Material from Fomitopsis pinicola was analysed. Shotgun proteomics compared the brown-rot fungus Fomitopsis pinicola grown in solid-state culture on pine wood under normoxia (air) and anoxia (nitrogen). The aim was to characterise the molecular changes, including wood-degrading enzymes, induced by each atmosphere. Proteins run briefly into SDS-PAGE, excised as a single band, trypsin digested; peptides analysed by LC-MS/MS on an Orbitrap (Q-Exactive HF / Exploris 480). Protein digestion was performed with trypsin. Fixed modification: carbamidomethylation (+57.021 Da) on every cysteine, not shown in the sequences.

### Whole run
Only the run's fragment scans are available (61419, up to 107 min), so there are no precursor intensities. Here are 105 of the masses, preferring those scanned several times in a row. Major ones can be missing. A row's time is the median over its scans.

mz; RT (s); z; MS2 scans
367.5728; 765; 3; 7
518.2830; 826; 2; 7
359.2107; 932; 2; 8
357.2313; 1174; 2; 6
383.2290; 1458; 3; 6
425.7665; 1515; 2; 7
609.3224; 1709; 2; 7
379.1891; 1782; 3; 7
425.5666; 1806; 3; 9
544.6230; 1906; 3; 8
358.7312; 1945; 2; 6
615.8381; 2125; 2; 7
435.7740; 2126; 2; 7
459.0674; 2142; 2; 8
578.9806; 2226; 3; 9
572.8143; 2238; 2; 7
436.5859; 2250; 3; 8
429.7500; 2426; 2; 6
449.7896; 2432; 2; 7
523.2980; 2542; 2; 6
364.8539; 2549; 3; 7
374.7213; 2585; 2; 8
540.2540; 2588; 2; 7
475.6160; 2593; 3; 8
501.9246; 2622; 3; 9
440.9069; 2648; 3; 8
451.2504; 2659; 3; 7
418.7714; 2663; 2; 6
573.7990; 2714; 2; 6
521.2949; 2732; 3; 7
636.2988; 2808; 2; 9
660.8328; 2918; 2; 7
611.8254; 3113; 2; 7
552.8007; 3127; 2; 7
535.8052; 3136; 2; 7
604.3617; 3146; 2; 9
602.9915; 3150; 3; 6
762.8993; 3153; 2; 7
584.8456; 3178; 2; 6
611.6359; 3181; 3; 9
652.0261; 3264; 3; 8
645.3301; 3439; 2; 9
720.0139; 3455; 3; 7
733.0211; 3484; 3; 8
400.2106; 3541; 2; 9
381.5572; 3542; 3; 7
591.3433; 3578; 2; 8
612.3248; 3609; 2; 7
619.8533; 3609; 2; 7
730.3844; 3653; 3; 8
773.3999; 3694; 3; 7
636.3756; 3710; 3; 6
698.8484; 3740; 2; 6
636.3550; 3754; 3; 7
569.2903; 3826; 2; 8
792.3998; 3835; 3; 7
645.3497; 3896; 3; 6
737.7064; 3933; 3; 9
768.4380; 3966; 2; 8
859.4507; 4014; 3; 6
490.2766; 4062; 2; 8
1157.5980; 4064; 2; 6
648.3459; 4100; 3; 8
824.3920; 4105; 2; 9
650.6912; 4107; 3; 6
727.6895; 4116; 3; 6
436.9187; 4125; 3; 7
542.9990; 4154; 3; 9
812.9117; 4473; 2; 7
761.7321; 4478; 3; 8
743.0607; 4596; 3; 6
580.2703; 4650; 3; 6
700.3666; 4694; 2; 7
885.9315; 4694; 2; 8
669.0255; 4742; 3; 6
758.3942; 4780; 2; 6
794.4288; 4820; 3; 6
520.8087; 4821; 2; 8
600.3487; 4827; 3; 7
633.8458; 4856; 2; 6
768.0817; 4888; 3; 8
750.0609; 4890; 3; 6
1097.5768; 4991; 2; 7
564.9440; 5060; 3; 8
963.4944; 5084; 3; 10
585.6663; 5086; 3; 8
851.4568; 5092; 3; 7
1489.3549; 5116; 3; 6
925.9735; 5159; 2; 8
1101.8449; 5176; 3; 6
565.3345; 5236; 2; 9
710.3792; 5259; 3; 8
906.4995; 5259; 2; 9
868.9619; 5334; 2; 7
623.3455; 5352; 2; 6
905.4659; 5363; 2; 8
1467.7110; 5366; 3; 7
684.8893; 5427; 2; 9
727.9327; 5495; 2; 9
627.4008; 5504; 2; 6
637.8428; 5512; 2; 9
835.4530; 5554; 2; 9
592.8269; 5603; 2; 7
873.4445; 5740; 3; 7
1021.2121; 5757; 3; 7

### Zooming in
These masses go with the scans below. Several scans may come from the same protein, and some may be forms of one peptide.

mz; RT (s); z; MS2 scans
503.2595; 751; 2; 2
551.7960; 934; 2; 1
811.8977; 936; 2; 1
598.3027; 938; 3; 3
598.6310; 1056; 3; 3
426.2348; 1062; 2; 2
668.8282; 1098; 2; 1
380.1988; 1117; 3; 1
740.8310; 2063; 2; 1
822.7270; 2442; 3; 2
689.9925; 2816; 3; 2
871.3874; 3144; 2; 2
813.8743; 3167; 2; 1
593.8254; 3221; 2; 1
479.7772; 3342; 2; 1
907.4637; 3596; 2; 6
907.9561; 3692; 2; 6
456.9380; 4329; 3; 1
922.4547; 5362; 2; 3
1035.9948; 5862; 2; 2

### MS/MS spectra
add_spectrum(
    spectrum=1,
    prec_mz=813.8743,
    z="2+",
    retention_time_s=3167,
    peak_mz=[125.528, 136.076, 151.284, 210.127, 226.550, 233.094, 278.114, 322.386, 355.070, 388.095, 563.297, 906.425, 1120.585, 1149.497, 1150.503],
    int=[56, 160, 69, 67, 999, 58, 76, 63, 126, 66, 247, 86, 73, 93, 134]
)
Putative peptide: YNSLDQDVEPGSRF
Conf.: 0.85
Protein: NADP-dependent oxidoreductase domain-containing protein (FOMPIDRAFT_1124669, S8FCD8, Fomitopsis schrenkii)
Identified fragments:
imm. Y: 136.076
b2: 278.114
y5: 563.297
y8: 906.425
y10: 1149.497

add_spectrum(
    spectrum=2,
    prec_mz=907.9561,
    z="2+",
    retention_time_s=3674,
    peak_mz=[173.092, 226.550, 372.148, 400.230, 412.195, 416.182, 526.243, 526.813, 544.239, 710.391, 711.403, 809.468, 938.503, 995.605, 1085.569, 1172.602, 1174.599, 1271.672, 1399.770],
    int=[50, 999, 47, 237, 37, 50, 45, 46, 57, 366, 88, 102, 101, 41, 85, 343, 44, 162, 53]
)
Putative peptide: TANEQVSFQ(+0.98)VPNVPAGR
Conf.: 0.99
Protein: Yeast cell wall synthesis Kre9/Knh1-like N-terminal domain-containing protein (FOMPIDRAFT_1025419, S8DSU7, Fomitopsis schrenkii)
Identified fragments:
b2: 173.092
y4: 400.230
b4: 416.182
b5: 544.239
y7: 710.391
y8: 809.468
y9: 938.503
y10: 1085.569
y11: 1172.602
y12: 1271.672

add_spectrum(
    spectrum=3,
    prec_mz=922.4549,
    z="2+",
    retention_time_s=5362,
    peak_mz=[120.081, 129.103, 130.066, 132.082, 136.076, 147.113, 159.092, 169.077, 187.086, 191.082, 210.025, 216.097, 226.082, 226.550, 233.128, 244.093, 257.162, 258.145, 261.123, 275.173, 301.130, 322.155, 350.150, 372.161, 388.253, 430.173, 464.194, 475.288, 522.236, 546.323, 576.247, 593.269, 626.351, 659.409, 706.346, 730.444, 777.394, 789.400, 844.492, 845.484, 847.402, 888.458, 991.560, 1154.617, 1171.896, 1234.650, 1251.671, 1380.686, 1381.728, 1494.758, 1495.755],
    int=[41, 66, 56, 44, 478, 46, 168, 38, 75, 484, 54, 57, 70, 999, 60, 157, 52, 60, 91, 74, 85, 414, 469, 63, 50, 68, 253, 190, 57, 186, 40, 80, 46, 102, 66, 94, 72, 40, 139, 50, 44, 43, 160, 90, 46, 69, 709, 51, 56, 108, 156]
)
Putative peptide: YWNEPYFNAIASIQK
Conf.: 0.50
Other contenders: YWNEPYFNALASLQK 0.50
Leucine and isoleucine cannot be told apart here.
Protein: NADP-dependent oxidoreductase domain-containing protein (FOMPIDRAFT_1124669, S8FCD8, Fomitopsis schrenkii)
Identified fragments under the best match:
imm. F: 120.081
y1-H2O: 129.103
imm. Y: 136.076
y1: 147.113
imm. W: 159.092
NE-CO internal: 216.097
NE-H2O internal: 226.082
PY-CO internal: 233.128
NE internal: 244.093
y2-H2O: 257.162
y2-NH3: 258.145
PY internal: 261.123
y2: 275.173
WN internal: 301.130
a2: 322.155
b2: 350.150
y3: 388.253
WNE internal: 430.173
b3: 464.194
y4: 475.288
PYFN internal: 522.236
y5: 546.323
PYFNA internal: 593.269
y11(2+): 626.351
y6: 659.409
y7: 730.444
y8: 844.492
y9: 991.560
y10: 1154.617
y11-NH3: 1234.650
y11: 1251.671
y13: 1494.758
y13 iso1: 1495.755

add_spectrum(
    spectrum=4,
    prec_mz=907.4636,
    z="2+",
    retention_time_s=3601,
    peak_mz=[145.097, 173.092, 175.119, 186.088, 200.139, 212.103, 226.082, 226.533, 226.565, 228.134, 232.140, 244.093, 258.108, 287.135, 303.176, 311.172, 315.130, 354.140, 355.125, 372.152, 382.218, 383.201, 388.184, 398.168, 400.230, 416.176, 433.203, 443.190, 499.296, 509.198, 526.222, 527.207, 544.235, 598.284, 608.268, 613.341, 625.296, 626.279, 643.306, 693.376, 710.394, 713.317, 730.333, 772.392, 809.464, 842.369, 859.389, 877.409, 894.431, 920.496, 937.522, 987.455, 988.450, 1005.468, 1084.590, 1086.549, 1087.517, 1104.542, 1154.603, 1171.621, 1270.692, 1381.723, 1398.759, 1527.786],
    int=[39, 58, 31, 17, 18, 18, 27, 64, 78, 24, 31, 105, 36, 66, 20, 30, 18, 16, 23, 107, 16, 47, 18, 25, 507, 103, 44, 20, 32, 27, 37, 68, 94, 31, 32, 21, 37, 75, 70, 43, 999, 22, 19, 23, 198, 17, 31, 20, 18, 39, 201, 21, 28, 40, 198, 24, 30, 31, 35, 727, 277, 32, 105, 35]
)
Against scan 2, this peptide measures about 0.98 Da lighter. The peaks in common include scan 2's b2, b4, b5, y4, y7 and y8. Moved by the same mass: that scan's y9 to 937.522, y10 to 1084.590, y11 to 1171.621, y12 to 1270.692.
Putative peptide: TANEQVSFQVPNVPAGR
Conf.: 0.99
Protein: Yeast cell wall synthesis Kre9/Knh1-like N-terminal domain-containing protein (FOMPIDRAFT_1025419, S8DSU7, Fomitopsis schrenkii)
Identified fragments:
a2: 145.097
b2: 173.092
y1: 175.119
AN internal: 186.088
QV-CO internal: 200.139
PN internal: 212.103
NE-H2O internal: 226.082
QV internal: 228.134
y2: 232.140
NE internal: 244.093
EQ internal: 258.108
b3: 287.135
y3: 303.176
VPN internal: 311.172
ANE internal: 315.130
NEQ-H2O internal: 354.140
NEQ internal: 372.152
y4-H2O: 382.218
y4-NH3: 383.201
a4: 388.184
b4-H2O: 398.168
y4: 400.230
b4: 416.176
ANEQ internal: 443.190
y5: 499.296
b5-H2O: 526.222
b5-NH3: 527.207
b5: 544.235
y6: 613.341
b6-H2O: 625.296
b6-NH3: 626.279
b6: 643.306
y7-NH3: 693.376
y7: 710.394
b7-NH3: 713.317
b7: 730.333
y8: 809.464
b8-H2O: 859.389
b8: 877.409
y9-NH3: 920.496
y9: 937.522
b9-H2O: 987.455
b9: 1005.468
y10: 1084.590
b10-NH3: 1087.517
b10: 1104.542
y11-NH3: 1154.603
y11: 1171.621
y12: 1270.692
y13-NH3: 1381.723
y13: 1398.759
y14: 1527.786

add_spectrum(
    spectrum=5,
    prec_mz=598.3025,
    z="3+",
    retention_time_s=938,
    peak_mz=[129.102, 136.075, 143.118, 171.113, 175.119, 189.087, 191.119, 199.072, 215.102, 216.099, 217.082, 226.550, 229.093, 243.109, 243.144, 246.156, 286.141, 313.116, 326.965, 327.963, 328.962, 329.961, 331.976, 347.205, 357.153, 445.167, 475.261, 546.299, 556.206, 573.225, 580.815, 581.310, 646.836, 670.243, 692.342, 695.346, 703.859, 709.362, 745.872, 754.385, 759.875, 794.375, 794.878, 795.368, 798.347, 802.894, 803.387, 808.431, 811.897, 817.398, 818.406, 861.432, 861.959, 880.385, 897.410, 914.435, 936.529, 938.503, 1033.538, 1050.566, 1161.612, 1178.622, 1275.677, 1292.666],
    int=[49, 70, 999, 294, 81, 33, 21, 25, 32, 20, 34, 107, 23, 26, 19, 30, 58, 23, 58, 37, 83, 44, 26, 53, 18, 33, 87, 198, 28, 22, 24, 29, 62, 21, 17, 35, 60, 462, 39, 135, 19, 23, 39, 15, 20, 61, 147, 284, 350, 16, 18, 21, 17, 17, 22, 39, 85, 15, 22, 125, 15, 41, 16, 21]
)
Putative peptide: AVDTNNQNKVYAQTAR
Conf.: 0.99
Protein: Yeast cell wall synthesis Kre9/Knh1-like N-terminal domain-containing protein (FOMPIDRAFT_1025419, S8DSU7, Fomitopsis schrenkii)
Identified fragments:
imm. Y: 136.075
a2: 143.118
b2: 171.113
y1: 175.119
DT-CO internal: 189.087
DT-H2O internal: 199.072
VD internal: 215.102
TN internal: 216.099
DT internal: 217.082
NN internal: 229.093
NQ internal: 243.109
NK internal: 243.144
y2: 246.156
b3: 286.141
y3: 347.205
NNQ internal: 357.153
DTNN internal: 445.167
y4: 475.261
y5: 546.299
y10-H2O(2+): 580.815
y10-NH3(2+): 581.310
y11(2+): 646.836
y6-NH3: 692.342
y12-NH3(2+): 695.346
y12(2+): 703.859
y6: 709.362
y13-NH3(2+): 745.872
y13(2+): 754.385
y14-H2O(2+): 802.894
y14-NH3(2+): 803.387
y7: 808.431
y14(2+): 811.897
y15(2+): 861.432
y8: 936.529
y9-NH3: 1033.538
y9: 1050.566
y10-NH3: 1161.612
y10: 1178.622
y11: 1292.666

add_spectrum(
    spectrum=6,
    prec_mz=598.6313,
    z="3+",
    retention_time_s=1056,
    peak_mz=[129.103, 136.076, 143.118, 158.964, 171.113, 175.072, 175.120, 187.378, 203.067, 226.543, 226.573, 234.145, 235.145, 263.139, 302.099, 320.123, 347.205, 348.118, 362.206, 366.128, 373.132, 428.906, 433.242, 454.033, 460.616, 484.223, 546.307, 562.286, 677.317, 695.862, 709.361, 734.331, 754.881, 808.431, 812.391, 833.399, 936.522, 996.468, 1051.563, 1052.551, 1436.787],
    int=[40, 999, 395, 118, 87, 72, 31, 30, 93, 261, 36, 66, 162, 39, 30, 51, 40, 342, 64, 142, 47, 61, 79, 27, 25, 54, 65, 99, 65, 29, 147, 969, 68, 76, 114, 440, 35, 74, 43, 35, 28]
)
Compared with scan 5, the neutral mass is about 0.99 Da heavier. The peaks in common include scan 5's b2, y1, y3, y5, y6, y7 and y8. Moved by the same mass, divided by the ion's charge: that scan's y9 to 1051.563, y13(2+) to 754.881, y14(2+) to 812.391.
Putative peptide: AVDTNNQN(+0.98)KVYAQTAR
Conf.: 0.75
Other contenders: AVDTN(+0.98)NQNKVYAQTAR 0.10; AVDTNN(+0.98)QNKVYAQTAR 0.10; AVDTNNQ(+0.98)NKVYAQTAR 0.05
These differ only in where the modification sits.
Protein: Yeast cell wall synthesis Kre9/Knh1-like N-terminal domain-containing protein (FOMPIDRAFT_1025419, S8DSU7, Fomitopsis schrenkii)
Identified fragments under the best match:
imm. Y: 136.076
a2: 143.118
b2: 171.113
y1: 175.120
y3: 347.205
y5: 546.307
y6: 709.361
y13(2+): 754.881
y7: 808.431
y14(2+): 812.391
y8: 936.522
y9: 1051.563

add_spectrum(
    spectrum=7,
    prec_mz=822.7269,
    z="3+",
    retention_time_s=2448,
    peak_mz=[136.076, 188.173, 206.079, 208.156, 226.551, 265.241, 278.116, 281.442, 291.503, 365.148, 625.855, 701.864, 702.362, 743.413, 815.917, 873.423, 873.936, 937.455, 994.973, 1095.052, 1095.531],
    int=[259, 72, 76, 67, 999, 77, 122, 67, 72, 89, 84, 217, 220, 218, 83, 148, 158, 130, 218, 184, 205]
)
Putative peptide: YNSLDQDVEPGSRFDPTKGQGR
Conf.: 0.90
Protein: NADP-dependent oxidoreductase domain-containing protein (FOMPIDRAFT_1124669, S8FCD8, Fomitopsis schrenkii)
Identified fragments:
imm. Y: 136.076
b2: 278.116
b3: 365.148
y13(2+): 701.864
y13(2+) iso1: 702.362
y7: 743.413
y15(2+): 815.917
y16(2+): 873.423
y17(2+): 937.455
y18(2+): 994.973
y20(2+): 1095.052

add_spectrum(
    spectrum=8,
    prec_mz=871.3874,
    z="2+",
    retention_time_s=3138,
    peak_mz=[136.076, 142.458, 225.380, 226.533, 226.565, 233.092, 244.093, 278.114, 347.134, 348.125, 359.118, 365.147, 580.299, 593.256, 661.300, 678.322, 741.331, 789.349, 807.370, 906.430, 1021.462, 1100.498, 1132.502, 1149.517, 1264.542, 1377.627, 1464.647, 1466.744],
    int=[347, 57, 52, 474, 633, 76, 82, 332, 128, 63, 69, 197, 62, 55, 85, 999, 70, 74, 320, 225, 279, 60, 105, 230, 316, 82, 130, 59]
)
Relative to scan 1, the neutral mass is about 115.03 Da heavier. Shared peaks include scan 1's b2. Shifted by that mass: that scan's y5 to 678.322 (y6 here), y8 to 1021.462 (y9 here), y10 to 1264.542 (y11 here).
Putative peptide: YNSLDQDVEPGSRFD
Conf.: 0.99
Protein: NADP-dependent oxidoreductase domain-containing protein (FOMPIDRAFT_1124669, S8FCD8, Fomitopsis schrenkii)
Identified fragments:
imm. Y: 136.076
DQ internal: 244.093
b2: 278.114
b3-H2O: 347.134
DQD internal: 359.118
b3: 365.147
b5: 593.256
y6-NH3: 661.300
y6: 678.322
y7-H2O: 789.349
y7: 807.370
y8: 906.430
y9: 1021.462
y10-NH3: 1132.502
y10: 1149.517
y11: 1264.542
y12: 1377.627
y13: 1464.647

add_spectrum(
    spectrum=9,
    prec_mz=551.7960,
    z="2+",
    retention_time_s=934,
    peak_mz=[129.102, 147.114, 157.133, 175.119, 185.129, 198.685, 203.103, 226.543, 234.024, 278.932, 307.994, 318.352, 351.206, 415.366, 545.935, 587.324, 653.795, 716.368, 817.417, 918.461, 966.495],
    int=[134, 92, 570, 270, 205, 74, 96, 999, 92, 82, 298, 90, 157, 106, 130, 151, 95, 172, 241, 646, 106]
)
Putative peptide: AITTEQQGVR
Conf.: 0.98
Protein: Phosphoglycerate dehydrogenase (FOMPIDRAFT_1157750, S8EI19, Fomitopsis schrenkii)
Identified fragments:
a2: 157.133
y1: 175.119
b2: 185.129
TT internal: 203.103
y5: 587.324
y6: 716.368
y7: 817.417
y8: 918.461

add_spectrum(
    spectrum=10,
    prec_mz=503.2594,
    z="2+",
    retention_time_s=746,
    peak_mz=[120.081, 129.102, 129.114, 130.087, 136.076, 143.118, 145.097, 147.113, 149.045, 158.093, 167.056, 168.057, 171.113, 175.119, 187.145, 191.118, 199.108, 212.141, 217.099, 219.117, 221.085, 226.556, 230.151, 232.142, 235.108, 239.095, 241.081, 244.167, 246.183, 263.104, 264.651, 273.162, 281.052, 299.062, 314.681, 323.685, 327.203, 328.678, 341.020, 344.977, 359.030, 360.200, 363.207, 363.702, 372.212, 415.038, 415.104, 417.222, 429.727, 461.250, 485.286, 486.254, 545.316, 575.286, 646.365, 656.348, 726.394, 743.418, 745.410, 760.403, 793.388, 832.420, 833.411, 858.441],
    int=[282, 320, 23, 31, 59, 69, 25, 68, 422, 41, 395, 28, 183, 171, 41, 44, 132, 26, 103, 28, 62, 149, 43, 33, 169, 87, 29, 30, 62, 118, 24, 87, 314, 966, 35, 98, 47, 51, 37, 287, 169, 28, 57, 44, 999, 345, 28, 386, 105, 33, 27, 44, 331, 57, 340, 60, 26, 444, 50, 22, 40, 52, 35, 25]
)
Putative peptide: FDPTKGQGR
Conf.: 0.99
Protein: NADP-dependent oxidoreductase domain-containing protein (FOMPIDRAFT_1124669, S8FCD8, Fomitopsis schrenkii)
Identified fragments:
imm. F: 120.081
imm. R: 129.114
y1-NH3: 158.093
PT-CO internal: 171.113
y1: 175.119
PT internal: 199.108
TK-H2O internal: 212.141
TK internal: 230.151
y2: 232.142
a2: 235.108
b2: 263.104
y5-NH3(2+): 264.651
y5(2+): 273.162
y6-H2O(2+): 314.681
y6(2+): 323.685
PTK internal: 327.203
y3: 360.200
y7-H2O(2+): 363.207
y7-NH3(2+): 363.702
y7(2+): 372.212
y4: 417.222
y8(2+): 429.727
y5: 545.316
y6: 646.365
y7-NH3: 726.394
y7: 743.418
y8: 858.441

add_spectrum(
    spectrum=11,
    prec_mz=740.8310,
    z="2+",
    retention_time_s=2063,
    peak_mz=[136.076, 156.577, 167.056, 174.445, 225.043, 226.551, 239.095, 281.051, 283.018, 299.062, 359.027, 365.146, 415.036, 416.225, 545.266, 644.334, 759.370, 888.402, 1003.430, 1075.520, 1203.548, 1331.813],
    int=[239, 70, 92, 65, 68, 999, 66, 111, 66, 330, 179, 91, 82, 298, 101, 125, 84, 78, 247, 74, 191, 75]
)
Against scan 8, this peptide measures about 261.11 Da lighter. Shared peaks include scan 8's b3. Moved by the same mass: that scan's y10 to 888.402 (y8 here), y11 to 1003.430 (y9 here), y13 to 1203.548 (y11 here).
Putative peptide: YNSLDQ(+0.98)DVEPGSR
Conf.: 0.99
Protein: NADP-dependent oxidoreductase domain-containing protein (FOMPIDRAFT_1124669, S8FCD8, Fomitopsis schrenkii)
Identified fragments:
imm. Y: 136.076
b3: 365.146
y4: 416.225
y5: 545.266
y6: 644.334
y7: 759.370
y8: 888.402
y9: 1003.430
y11: 1203.548

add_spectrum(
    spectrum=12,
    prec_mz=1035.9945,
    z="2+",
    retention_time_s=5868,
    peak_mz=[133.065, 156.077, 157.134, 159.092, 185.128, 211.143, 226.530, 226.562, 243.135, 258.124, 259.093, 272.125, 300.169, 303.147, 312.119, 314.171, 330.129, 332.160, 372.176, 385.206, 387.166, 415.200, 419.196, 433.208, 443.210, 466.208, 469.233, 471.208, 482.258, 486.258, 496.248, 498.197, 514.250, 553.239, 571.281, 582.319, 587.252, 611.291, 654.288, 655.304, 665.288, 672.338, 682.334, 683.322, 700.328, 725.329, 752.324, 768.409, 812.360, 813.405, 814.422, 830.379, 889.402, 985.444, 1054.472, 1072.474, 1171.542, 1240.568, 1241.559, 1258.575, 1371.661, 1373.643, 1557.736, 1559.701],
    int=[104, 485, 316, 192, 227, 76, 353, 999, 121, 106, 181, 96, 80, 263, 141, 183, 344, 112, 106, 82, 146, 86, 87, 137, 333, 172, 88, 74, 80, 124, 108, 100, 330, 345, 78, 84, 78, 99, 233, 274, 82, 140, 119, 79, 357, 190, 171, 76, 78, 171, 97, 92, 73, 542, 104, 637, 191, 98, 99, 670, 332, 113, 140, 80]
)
Putative peptide: ALEEAWLSVSPYATSYFH
Conf.: 0.99
Protein: NADP-dependent oxidoreductase domain-containing protein (FOMPIDRAFT_1124669, S8FCD8, Fomitopsis schrenkii)
Identified fragments:
y1: 156.077
a2: 157.134
imm. W: 159.092
b2: 185.128
LE internal: 243.135
AW internal: 258.124
EE internal: 259.093
WL internal: 300.169
y2: 303.147
EEA-H2O internal: 312.119
b3: 314.171
EEA internal: 330.129
PYA internal: 332.160
LEE internal: 372.176
EAW internal: 387.166
PYAT internal: 433.208
b4: 443.210
y3: 466.208
a5: 486.258
b5: 514.250
y4: 553.239
y5: 654.288
a6: 672.338
b6: 700.328
y6: 725.329
b7: 813.405
y8: 985.444
y9-H2O: 1054.472
y9: 1072.474
y10: 1171.542
y11-H2O: 1240.568
y11: 1258.575
y12: 1371.661
y13: 1557.736

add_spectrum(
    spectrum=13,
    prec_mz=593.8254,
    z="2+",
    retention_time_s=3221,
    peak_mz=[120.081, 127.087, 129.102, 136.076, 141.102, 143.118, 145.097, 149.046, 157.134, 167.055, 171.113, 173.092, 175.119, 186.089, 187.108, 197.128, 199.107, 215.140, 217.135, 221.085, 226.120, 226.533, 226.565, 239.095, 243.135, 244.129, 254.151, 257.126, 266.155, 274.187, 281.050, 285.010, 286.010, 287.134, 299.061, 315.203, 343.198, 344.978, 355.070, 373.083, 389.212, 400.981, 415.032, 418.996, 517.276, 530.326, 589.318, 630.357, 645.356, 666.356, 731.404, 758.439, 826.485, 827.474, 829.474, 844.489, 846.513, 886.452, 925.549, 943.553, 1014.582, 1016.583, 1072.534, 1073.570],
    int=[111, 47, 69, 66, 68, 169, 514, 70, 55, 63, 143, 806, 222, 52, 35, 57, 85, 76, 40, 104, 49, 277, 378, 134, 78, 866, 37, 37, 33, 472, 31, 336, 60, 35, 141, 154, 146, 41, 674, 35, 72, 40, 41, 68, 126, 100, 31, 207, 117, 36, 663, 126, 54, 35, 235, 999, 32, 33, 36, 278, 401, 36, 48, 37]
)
Putative peptide: ATGQAIDLLER
Conf.: 0.99
Protein: cyclin-dependent kinase (FOMPIDRAFT_1030789, S8FDI1, Fomitopsis schrenkii)
Identified fragments:
a2: 145.097
b2: 173.092
y1: 175.119
GQA internal: 257.126
y2-NH3: 287.134
y4: 530.326
y5: 645.356
y6: 758.439
y7: 829.474
Likely co-fragmented peptide: TAAVLTLQDVR (2+), giving b3 244.129, y2 274.187, b4 343.198, y3 389.212, y4 517.276, y5 630.357, y6 731.404, y7 844.489, y8 943.553

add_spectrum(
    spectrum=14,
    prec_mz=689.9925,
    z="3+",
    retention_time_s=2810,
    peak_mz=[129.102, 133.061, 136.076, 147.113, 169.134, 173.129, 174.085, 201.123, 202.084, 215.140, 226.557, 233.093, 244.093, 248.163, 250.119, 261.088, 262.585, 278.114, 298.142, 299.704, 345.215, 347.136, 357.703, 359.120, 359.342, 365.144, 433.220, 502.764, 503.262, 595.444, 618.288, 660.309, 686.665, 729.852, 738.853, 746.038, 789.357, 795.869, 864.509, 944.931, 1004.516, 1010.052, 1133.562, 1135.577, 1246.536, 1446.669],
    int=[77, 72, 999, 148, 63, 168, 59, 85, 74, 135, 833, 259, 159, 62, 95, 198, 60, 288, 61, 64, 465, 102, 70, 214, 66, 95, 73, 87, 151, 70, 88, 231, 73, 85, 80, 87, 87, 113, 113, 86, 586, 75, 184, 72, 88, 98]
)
Relative to scan 8, the neutral mass is about 326.20 Da heavier. Shared peaks include that scan's b2 and b3. Shifted by that mass: scan 8's y6 to 1004.516 (y9 here), y7 to 1133.562 (y10 here).
Putative peptide: YNSLDQDVEPGSRFDPTK
Conf.: 0.90
Protein: NADP-dependent oxidoreductase domain-containing protein (FOMPIDRAFT_1124669, S8FCD8, Fomitopsis schrenkii)
Identified fragments:
y1-H2O: 129.102
imm. Y: 136.076
y1: 147.113
SL-CO internal: 173.129
SL internal: 201.123
NS internal: 202.084
DQ internal: 244.093
y2: 248.163
a2: 250.119
b2-NH3: 261.088
b2: 278.114
y3: 345.215
b3-H2O: 347.136
DQD internal: 359.120
b3: 365.144
y9(2+): 502.764
PGSRFD internal: 660.309
y13-NH3(2+): 729.852
y14(2+): 795.869
y9: 1004.516
y10: 1133.562

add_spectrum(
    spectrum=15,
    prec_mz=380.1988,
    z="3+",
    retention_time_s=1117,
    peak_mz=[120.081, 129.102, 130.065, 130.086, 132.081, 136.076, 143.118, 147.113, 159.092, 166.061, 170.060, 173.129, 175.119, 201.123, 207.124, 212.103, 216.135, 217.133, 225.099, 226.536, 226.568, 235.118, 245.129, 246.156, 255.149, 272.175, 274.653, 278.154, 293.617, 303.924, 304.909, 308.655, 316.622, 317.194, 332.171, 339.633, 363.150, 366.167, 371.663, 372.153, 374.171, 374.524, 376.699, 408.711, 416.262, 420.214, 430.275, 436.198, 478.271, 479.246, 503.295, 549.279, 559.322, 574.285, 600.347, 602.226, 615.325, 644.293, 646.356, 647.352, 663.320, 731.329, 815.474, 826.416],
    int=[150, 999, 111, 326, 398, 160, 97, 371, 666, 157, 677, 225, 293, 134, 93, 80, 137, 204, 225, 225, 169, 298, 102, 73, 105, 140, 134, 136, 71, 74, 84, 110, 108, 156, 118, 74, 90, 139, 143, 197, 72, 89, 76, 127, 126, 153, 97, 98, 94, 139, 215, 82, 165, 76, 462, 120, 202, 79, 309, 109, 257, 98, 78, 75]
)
Putative peptide: WISHHSLMK
Conf.: 0.99
Protein: NADP-dependent oxidoreductase domain-containing protein (FOMPIDRAFT_1124669, S8FCD8, Fomitopsis schrenkii)
Identified fragments:
y1-H2O: 129.102
y1-NH3: 130.086
y1: 147.113
imm. W: 159.092
a2: 272.175
y2: 278.154
precursor-NH3(3+): 374.524
y6(2+): 376.699
y7(2+): 420.214
y4: 478.271
y5: 615.325

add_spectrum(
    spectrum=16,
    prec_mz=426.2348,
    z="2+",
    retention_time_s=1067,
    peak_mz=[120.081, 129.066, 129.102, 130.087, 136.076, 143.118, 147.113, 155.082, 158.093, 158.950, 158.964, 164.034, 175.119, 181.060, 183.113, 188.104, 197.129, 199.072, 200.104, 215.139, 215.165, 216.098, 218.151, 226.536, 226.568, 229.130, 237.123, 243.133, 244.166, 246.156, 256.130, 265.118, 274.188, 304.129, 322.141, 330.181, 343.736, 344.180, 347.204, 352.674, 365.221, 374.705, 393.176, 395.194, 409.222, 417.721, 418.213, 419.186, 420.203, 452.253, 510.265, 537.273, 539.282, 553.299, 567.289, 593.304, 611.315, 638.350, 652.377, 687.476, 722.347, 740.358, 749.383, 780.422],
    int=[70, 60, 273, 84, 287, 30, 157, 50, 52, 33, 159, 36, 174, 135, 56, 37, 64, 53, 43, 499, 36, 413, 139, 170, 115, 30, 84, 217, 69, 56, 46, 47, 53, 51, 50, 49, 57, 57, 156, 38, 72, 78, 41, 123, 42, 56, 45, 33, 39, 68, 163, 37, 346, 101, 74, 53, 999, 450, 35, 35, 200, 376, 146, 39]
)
Putative peptide: ASGLASFAK
Conf.: 0.90
Protein: Uncharacterized protein (DAEQUDRAFT_406506, A0A165NNA8, Daedalea quercina)
Identified fragments:
imm. F: 120.081
y1-H2O: 129.102
y1-NH3: 130.087
y1: 147.113
a3: 188.104
b3: 216.098
y2: 218.151
y7(2+): 347.204
y3: 365.221
precursor-NH3(2+): 417.721
y4: 452.253
y8: 780.422

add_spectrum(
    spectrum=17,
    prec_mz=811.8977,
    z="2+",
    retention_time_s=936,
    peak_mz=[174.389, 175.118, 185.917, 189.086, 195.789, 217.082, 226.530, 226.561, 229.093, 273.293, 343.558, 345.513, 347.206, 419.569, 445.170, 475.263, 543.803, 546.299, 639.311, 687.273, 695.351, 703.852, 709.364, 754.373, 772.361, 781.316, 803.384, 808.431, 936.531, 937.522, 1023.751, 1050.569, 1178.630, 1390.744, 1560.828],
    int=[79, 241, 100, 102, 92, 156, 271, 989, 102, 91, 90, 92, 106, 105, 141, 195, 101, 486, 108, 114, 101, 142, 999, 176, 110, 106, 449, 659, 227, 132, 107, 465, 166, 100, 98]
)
Against scan 5, the neutral mass is about 170.10 Da lighter. The peaks in common include that scan's y5, y6, y7, y8, y9, y10, y12(2+) and y13(2+).
Putative peptide: DTNNQNKVYAQTAR
Conf.: 0.99
Protein: Yeast cell wall synthesis Kre9/Knh1-like N-terminal domain-containing protein (FOMPIDRAFT_1025419, S8DSU7, Fomitopsis schrenkii)
Identified fragments:
y1: 175.118
a2: 189.086
b2: 217.082
NN internal: 229.093
y3: 347.206
b4: 445.170
y4: 475.263
y5: 546.299
b6: 687.273
y12-NH3(2+): 695.351
y12(2+): 703.852
y6: 709.364
y13(2+): 754.373
precursor-NH3(2+): 803.384
y7: 808.431
y8: 936.531
y9: 1050.569
y10: 1178.630

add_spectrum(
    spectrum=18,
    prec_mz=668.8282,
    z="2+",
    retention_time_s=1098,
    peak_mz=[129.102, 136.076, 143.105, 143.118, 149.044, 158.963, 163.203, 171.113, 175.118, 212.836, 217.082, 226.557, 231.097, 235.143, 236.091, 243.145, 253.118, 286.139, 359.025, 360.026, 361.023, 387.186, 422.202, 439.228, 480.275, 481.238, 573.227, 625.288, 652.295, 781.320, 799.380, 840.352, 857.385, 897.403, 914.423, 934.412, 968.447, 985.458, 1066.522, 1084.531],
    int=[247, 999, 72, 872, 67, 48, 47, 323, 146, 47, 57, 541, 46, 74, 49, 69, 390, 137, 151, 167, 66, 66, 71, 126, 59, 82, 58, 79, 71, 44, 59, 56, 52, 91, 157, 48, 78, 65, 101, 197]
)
Against scan 5, this peptide measures about 456.24 Da lighter. The peaks in common include scan 5's b2 and b3. Moved by the same mass: scan 5's y6 to 253.118 (y2 here), y8 to 480.275 (y4 here).
Putative peptide: AVDTNNQNKVYA
Conf.: 0.99
Protein: Yeast cell wall synthesis Kre9/Knh1-like N-terminal domain-containing protein (FOMPIDRAFT_1025419, S8DSU7, Fomitopsis schrenkii)
Identified fragments:
imm. Y: 136.076
a2: 143.118
b2: 171.113
DT internal: 217.082
NK internal: 243.145
y2: 253.118
b3: 286.139
b4: 387.186
y4: 480.275
b8-NH3: 840.352
b8: 857.385
b9-NH3: 968.447
b9: 985.458
b10-H2O: 1066.522
b10: 1084.531

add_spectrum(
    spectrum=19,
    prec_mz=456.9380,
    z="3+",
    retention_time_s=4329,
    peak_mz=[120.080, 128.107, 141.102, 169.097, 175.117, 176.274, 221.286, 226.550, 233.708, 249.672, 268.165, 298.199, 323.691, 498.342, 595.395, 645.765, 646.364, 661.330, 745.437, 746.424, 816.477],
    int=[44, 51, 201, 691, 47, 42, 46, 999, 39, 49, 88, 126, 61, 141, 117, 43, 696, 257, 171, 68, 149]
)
Putative peptide: IRDFEIPPLLR
Conf.: 0.90
Protein: Xylanolytic transcriptional activator regulatory domain-containing protein (FOMPIDRAFT_1155952, S8EJE7, Fomitopsis schrenkii)
Identified fragments:
imm. F: 120.080
y1: 175.117
y4(2+): 249.672
y5(2+): 298.199
y4: 498.342
y5: 595.395
b5: 661.330

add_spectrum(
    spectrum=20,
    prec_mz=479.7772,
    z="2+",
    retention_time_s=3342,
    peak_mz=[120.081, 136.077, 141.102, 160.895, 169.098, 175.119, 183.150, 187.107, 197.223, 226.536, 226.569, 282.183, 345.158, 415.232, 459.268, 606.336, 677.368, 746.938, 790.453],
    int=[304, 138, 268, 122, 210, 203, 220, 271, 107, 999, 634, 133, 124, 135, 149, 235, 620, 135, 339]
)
Putative peptide: APLAFLGNR
Conf.: 0.99
Protein: Uncharacterized protein (FOMPIDRAFT_1023198, S8FJA6, Fomitopsis schrenkii)
Identified fragments:
imm. F: 120.081
a2: 141.102
b2: 169.098
y1: 175.119
b3: 282.183
y4: 459.268
y5: 606.336
y6: 677.368
y7: 790.453

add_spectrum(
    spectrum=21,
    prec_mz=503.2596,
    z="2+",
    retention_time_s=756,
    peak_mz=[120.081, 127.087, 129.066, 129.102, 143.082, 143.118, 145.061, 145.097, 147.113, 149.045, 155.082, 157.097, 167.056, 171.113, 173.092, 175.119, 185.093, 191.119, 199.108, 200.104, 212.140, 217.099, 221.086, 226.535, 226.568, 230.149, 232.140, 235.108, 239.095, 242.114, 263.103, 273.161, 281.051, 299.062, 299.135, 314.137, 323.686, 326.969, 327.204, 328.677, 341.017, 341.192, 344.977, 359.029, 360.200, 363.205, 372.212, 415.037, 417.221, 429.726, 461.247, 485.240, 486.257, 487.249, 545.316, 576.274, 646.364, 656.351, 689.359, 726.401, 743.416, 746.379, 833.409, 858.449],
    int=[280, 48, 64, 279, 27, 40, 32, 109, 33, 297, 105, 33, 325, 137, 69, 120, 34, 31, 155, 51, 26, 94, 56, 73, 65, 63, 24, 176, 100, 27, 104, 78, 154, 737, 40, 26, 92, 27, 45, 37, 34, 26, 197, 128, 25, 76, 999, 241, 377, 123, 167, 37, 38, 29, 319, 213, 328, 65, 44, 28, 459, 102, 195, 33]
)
Same precursor as scan 10 and at about the same time. Shared peaks include that scan's y5, y5(2+), y6, y6(2+), y7, y7(2+), y8 and y8(2+).
Putative peptide: FDPTKGQGR
Conf.: 0.99
Protein: NADP-dependent oxidoreductase domain-containing protein (FOMPIDRAFT_1124669, S8FCD8, Fomitopsis schrenkii)
Identified fragments:
imm. F: 120.081
PT-CO internal: 171.113
y1: 175.119
PT internal: 199.108
TK-H2O internal: 212.140
TK internal: 230.149
y2: 232.140
a2: 235.108
b2: 263.103
y5(2+): 273.161
DPT internal: 314.137
y6(2+): 323.686
PTK internal: 327.204
y3: 360.200
y7-H2O(2+): 363.205
y7(2+): 372.212
y4: 417.221
y8(2+): 429.726
y5: 545.316
y6: 646.364
y7: 743.416
y8: 858.449

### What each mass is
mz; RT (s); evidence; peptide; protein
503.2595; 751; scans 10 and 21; FDPTKGQGR; NADP-dependent oxidoreductase domain-containing protein (S8FCD8)
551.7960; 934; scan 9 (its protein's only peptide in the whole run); AITTEQQGVR; Phosphoglycerate dehydrogenase (S8EI19) (rests on one peptide)
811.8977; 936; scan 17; DTNNQNKVYAQTAR; Yeast cell wall synthesis Kre9/Knh1-like N-terminal domain-containing protein (S8DSU7)
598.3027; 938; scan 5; AVDTNNQNKVYAQTAR; Yeast cell wall synthesis Kre9/Knh1-like N-terminal domain-containing protein (S8DSU7)
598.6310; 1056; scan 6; AVDTNNQN(+0.98)KVYAQTAR (site uncertain); Yeast cell wall synthesis Kre9/Knh1-like N-terminal domain-containing protein (S8DSU7)
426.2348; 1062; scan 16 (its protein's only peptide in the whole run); ASGLASFAK; Uncharacterized protein (A0A165NNA8) (rests on one peptide)
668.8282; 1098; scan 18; AVDTNNQNKVYA; Yeast cell wall synthesis Kre9/Knh1-like N-terminal domain-containing protein (S8DSU7)
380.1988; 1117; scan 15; WISHHSLMK; NADP-dependent oxidoreductase domain-containing protein (S8FCD8)
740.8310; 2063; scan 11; YNSLDQ(+0.98)DVEPGSR; NADP-dependent oxidoreductase domain-containing protein (S8FCD8)
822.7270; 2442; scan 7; YNSLDQDVEPGSRFDPTKGQGR; NADP-dependent oxidoreductase domain-containing protein (S8FCD8)
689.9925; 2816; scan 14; YNSLDQDVEPGSRFDPTK; NADP-dependent oxidoreductase domain-containing protein (S8FCD8)
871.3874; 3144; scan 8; YNSLDQDVEPGSRFD; NADP-dependent oxidoreductase domain-containing protein (S8FCD8)
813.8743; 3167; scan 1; YNSLDQDVEPGSRF; NADP-dependent oxidoreductase domain-containing protein (S8FCD8)
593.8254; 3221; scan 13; ATGQAIDLLER; cyclin-dependent kinase (S8FDI1)
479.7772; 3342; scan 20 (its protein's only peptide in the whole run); APLAFLGNR; Uncharacterized protein (S8FJA6) (rests on one peptide)
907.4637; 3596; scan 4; TANEQVSFQVPNVPAGR; Yeast cell wall synthesis Kre9/Knh1-like N-terminal domain-containing protein (S8DSU7)
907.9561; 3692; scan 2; TANEQVSFQ(+0.98)VPNVPAGR; Yeast cell wall synthesis Kre9/Knh1-like N-terminal domain-containing protein (S8DSU7)
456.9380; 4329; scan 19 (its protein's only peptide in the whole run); IRDFEIPPLLR; Xylanolytic transcriptional activator regulatory domain-containing protein (S8EJE7) (rests on one peptide)
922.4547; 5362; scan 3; YWNEPYFNAIASIQK (I or L uncertain); NADP-dependent oxidoreductase domain-containing protein (S8FCD8)
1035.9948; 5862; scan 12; ALEEAWLSVSPYATSYFH; NADP-dependent oxidoreductase domain-containing protein (S8FCD8)

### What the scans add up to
- Scans 1, 3, 7, 8, 10, 11, 12, 14, 15 and 21: 9 peptides of NADP-dependent oxidoreductase domain-containing protein (FOMPIDRAFT_1124669, S8FCD8, Fomitopsis schrenkii). These scans cover residues 222-243, 249-263, 279-287 and 323-340 of its 340 residues.
- Scans 2, 4, 5, 6, 17 and 18: 4 peptides of Yeast cell wall synthesis Kre9/Knh1-like N-terminal domain-containing protein (FOMPIDRAFT_1025419, S8DSU7, Fomitopsis schrenkii). These scans cover residues 72-88 and 93-108 of its 117 residues.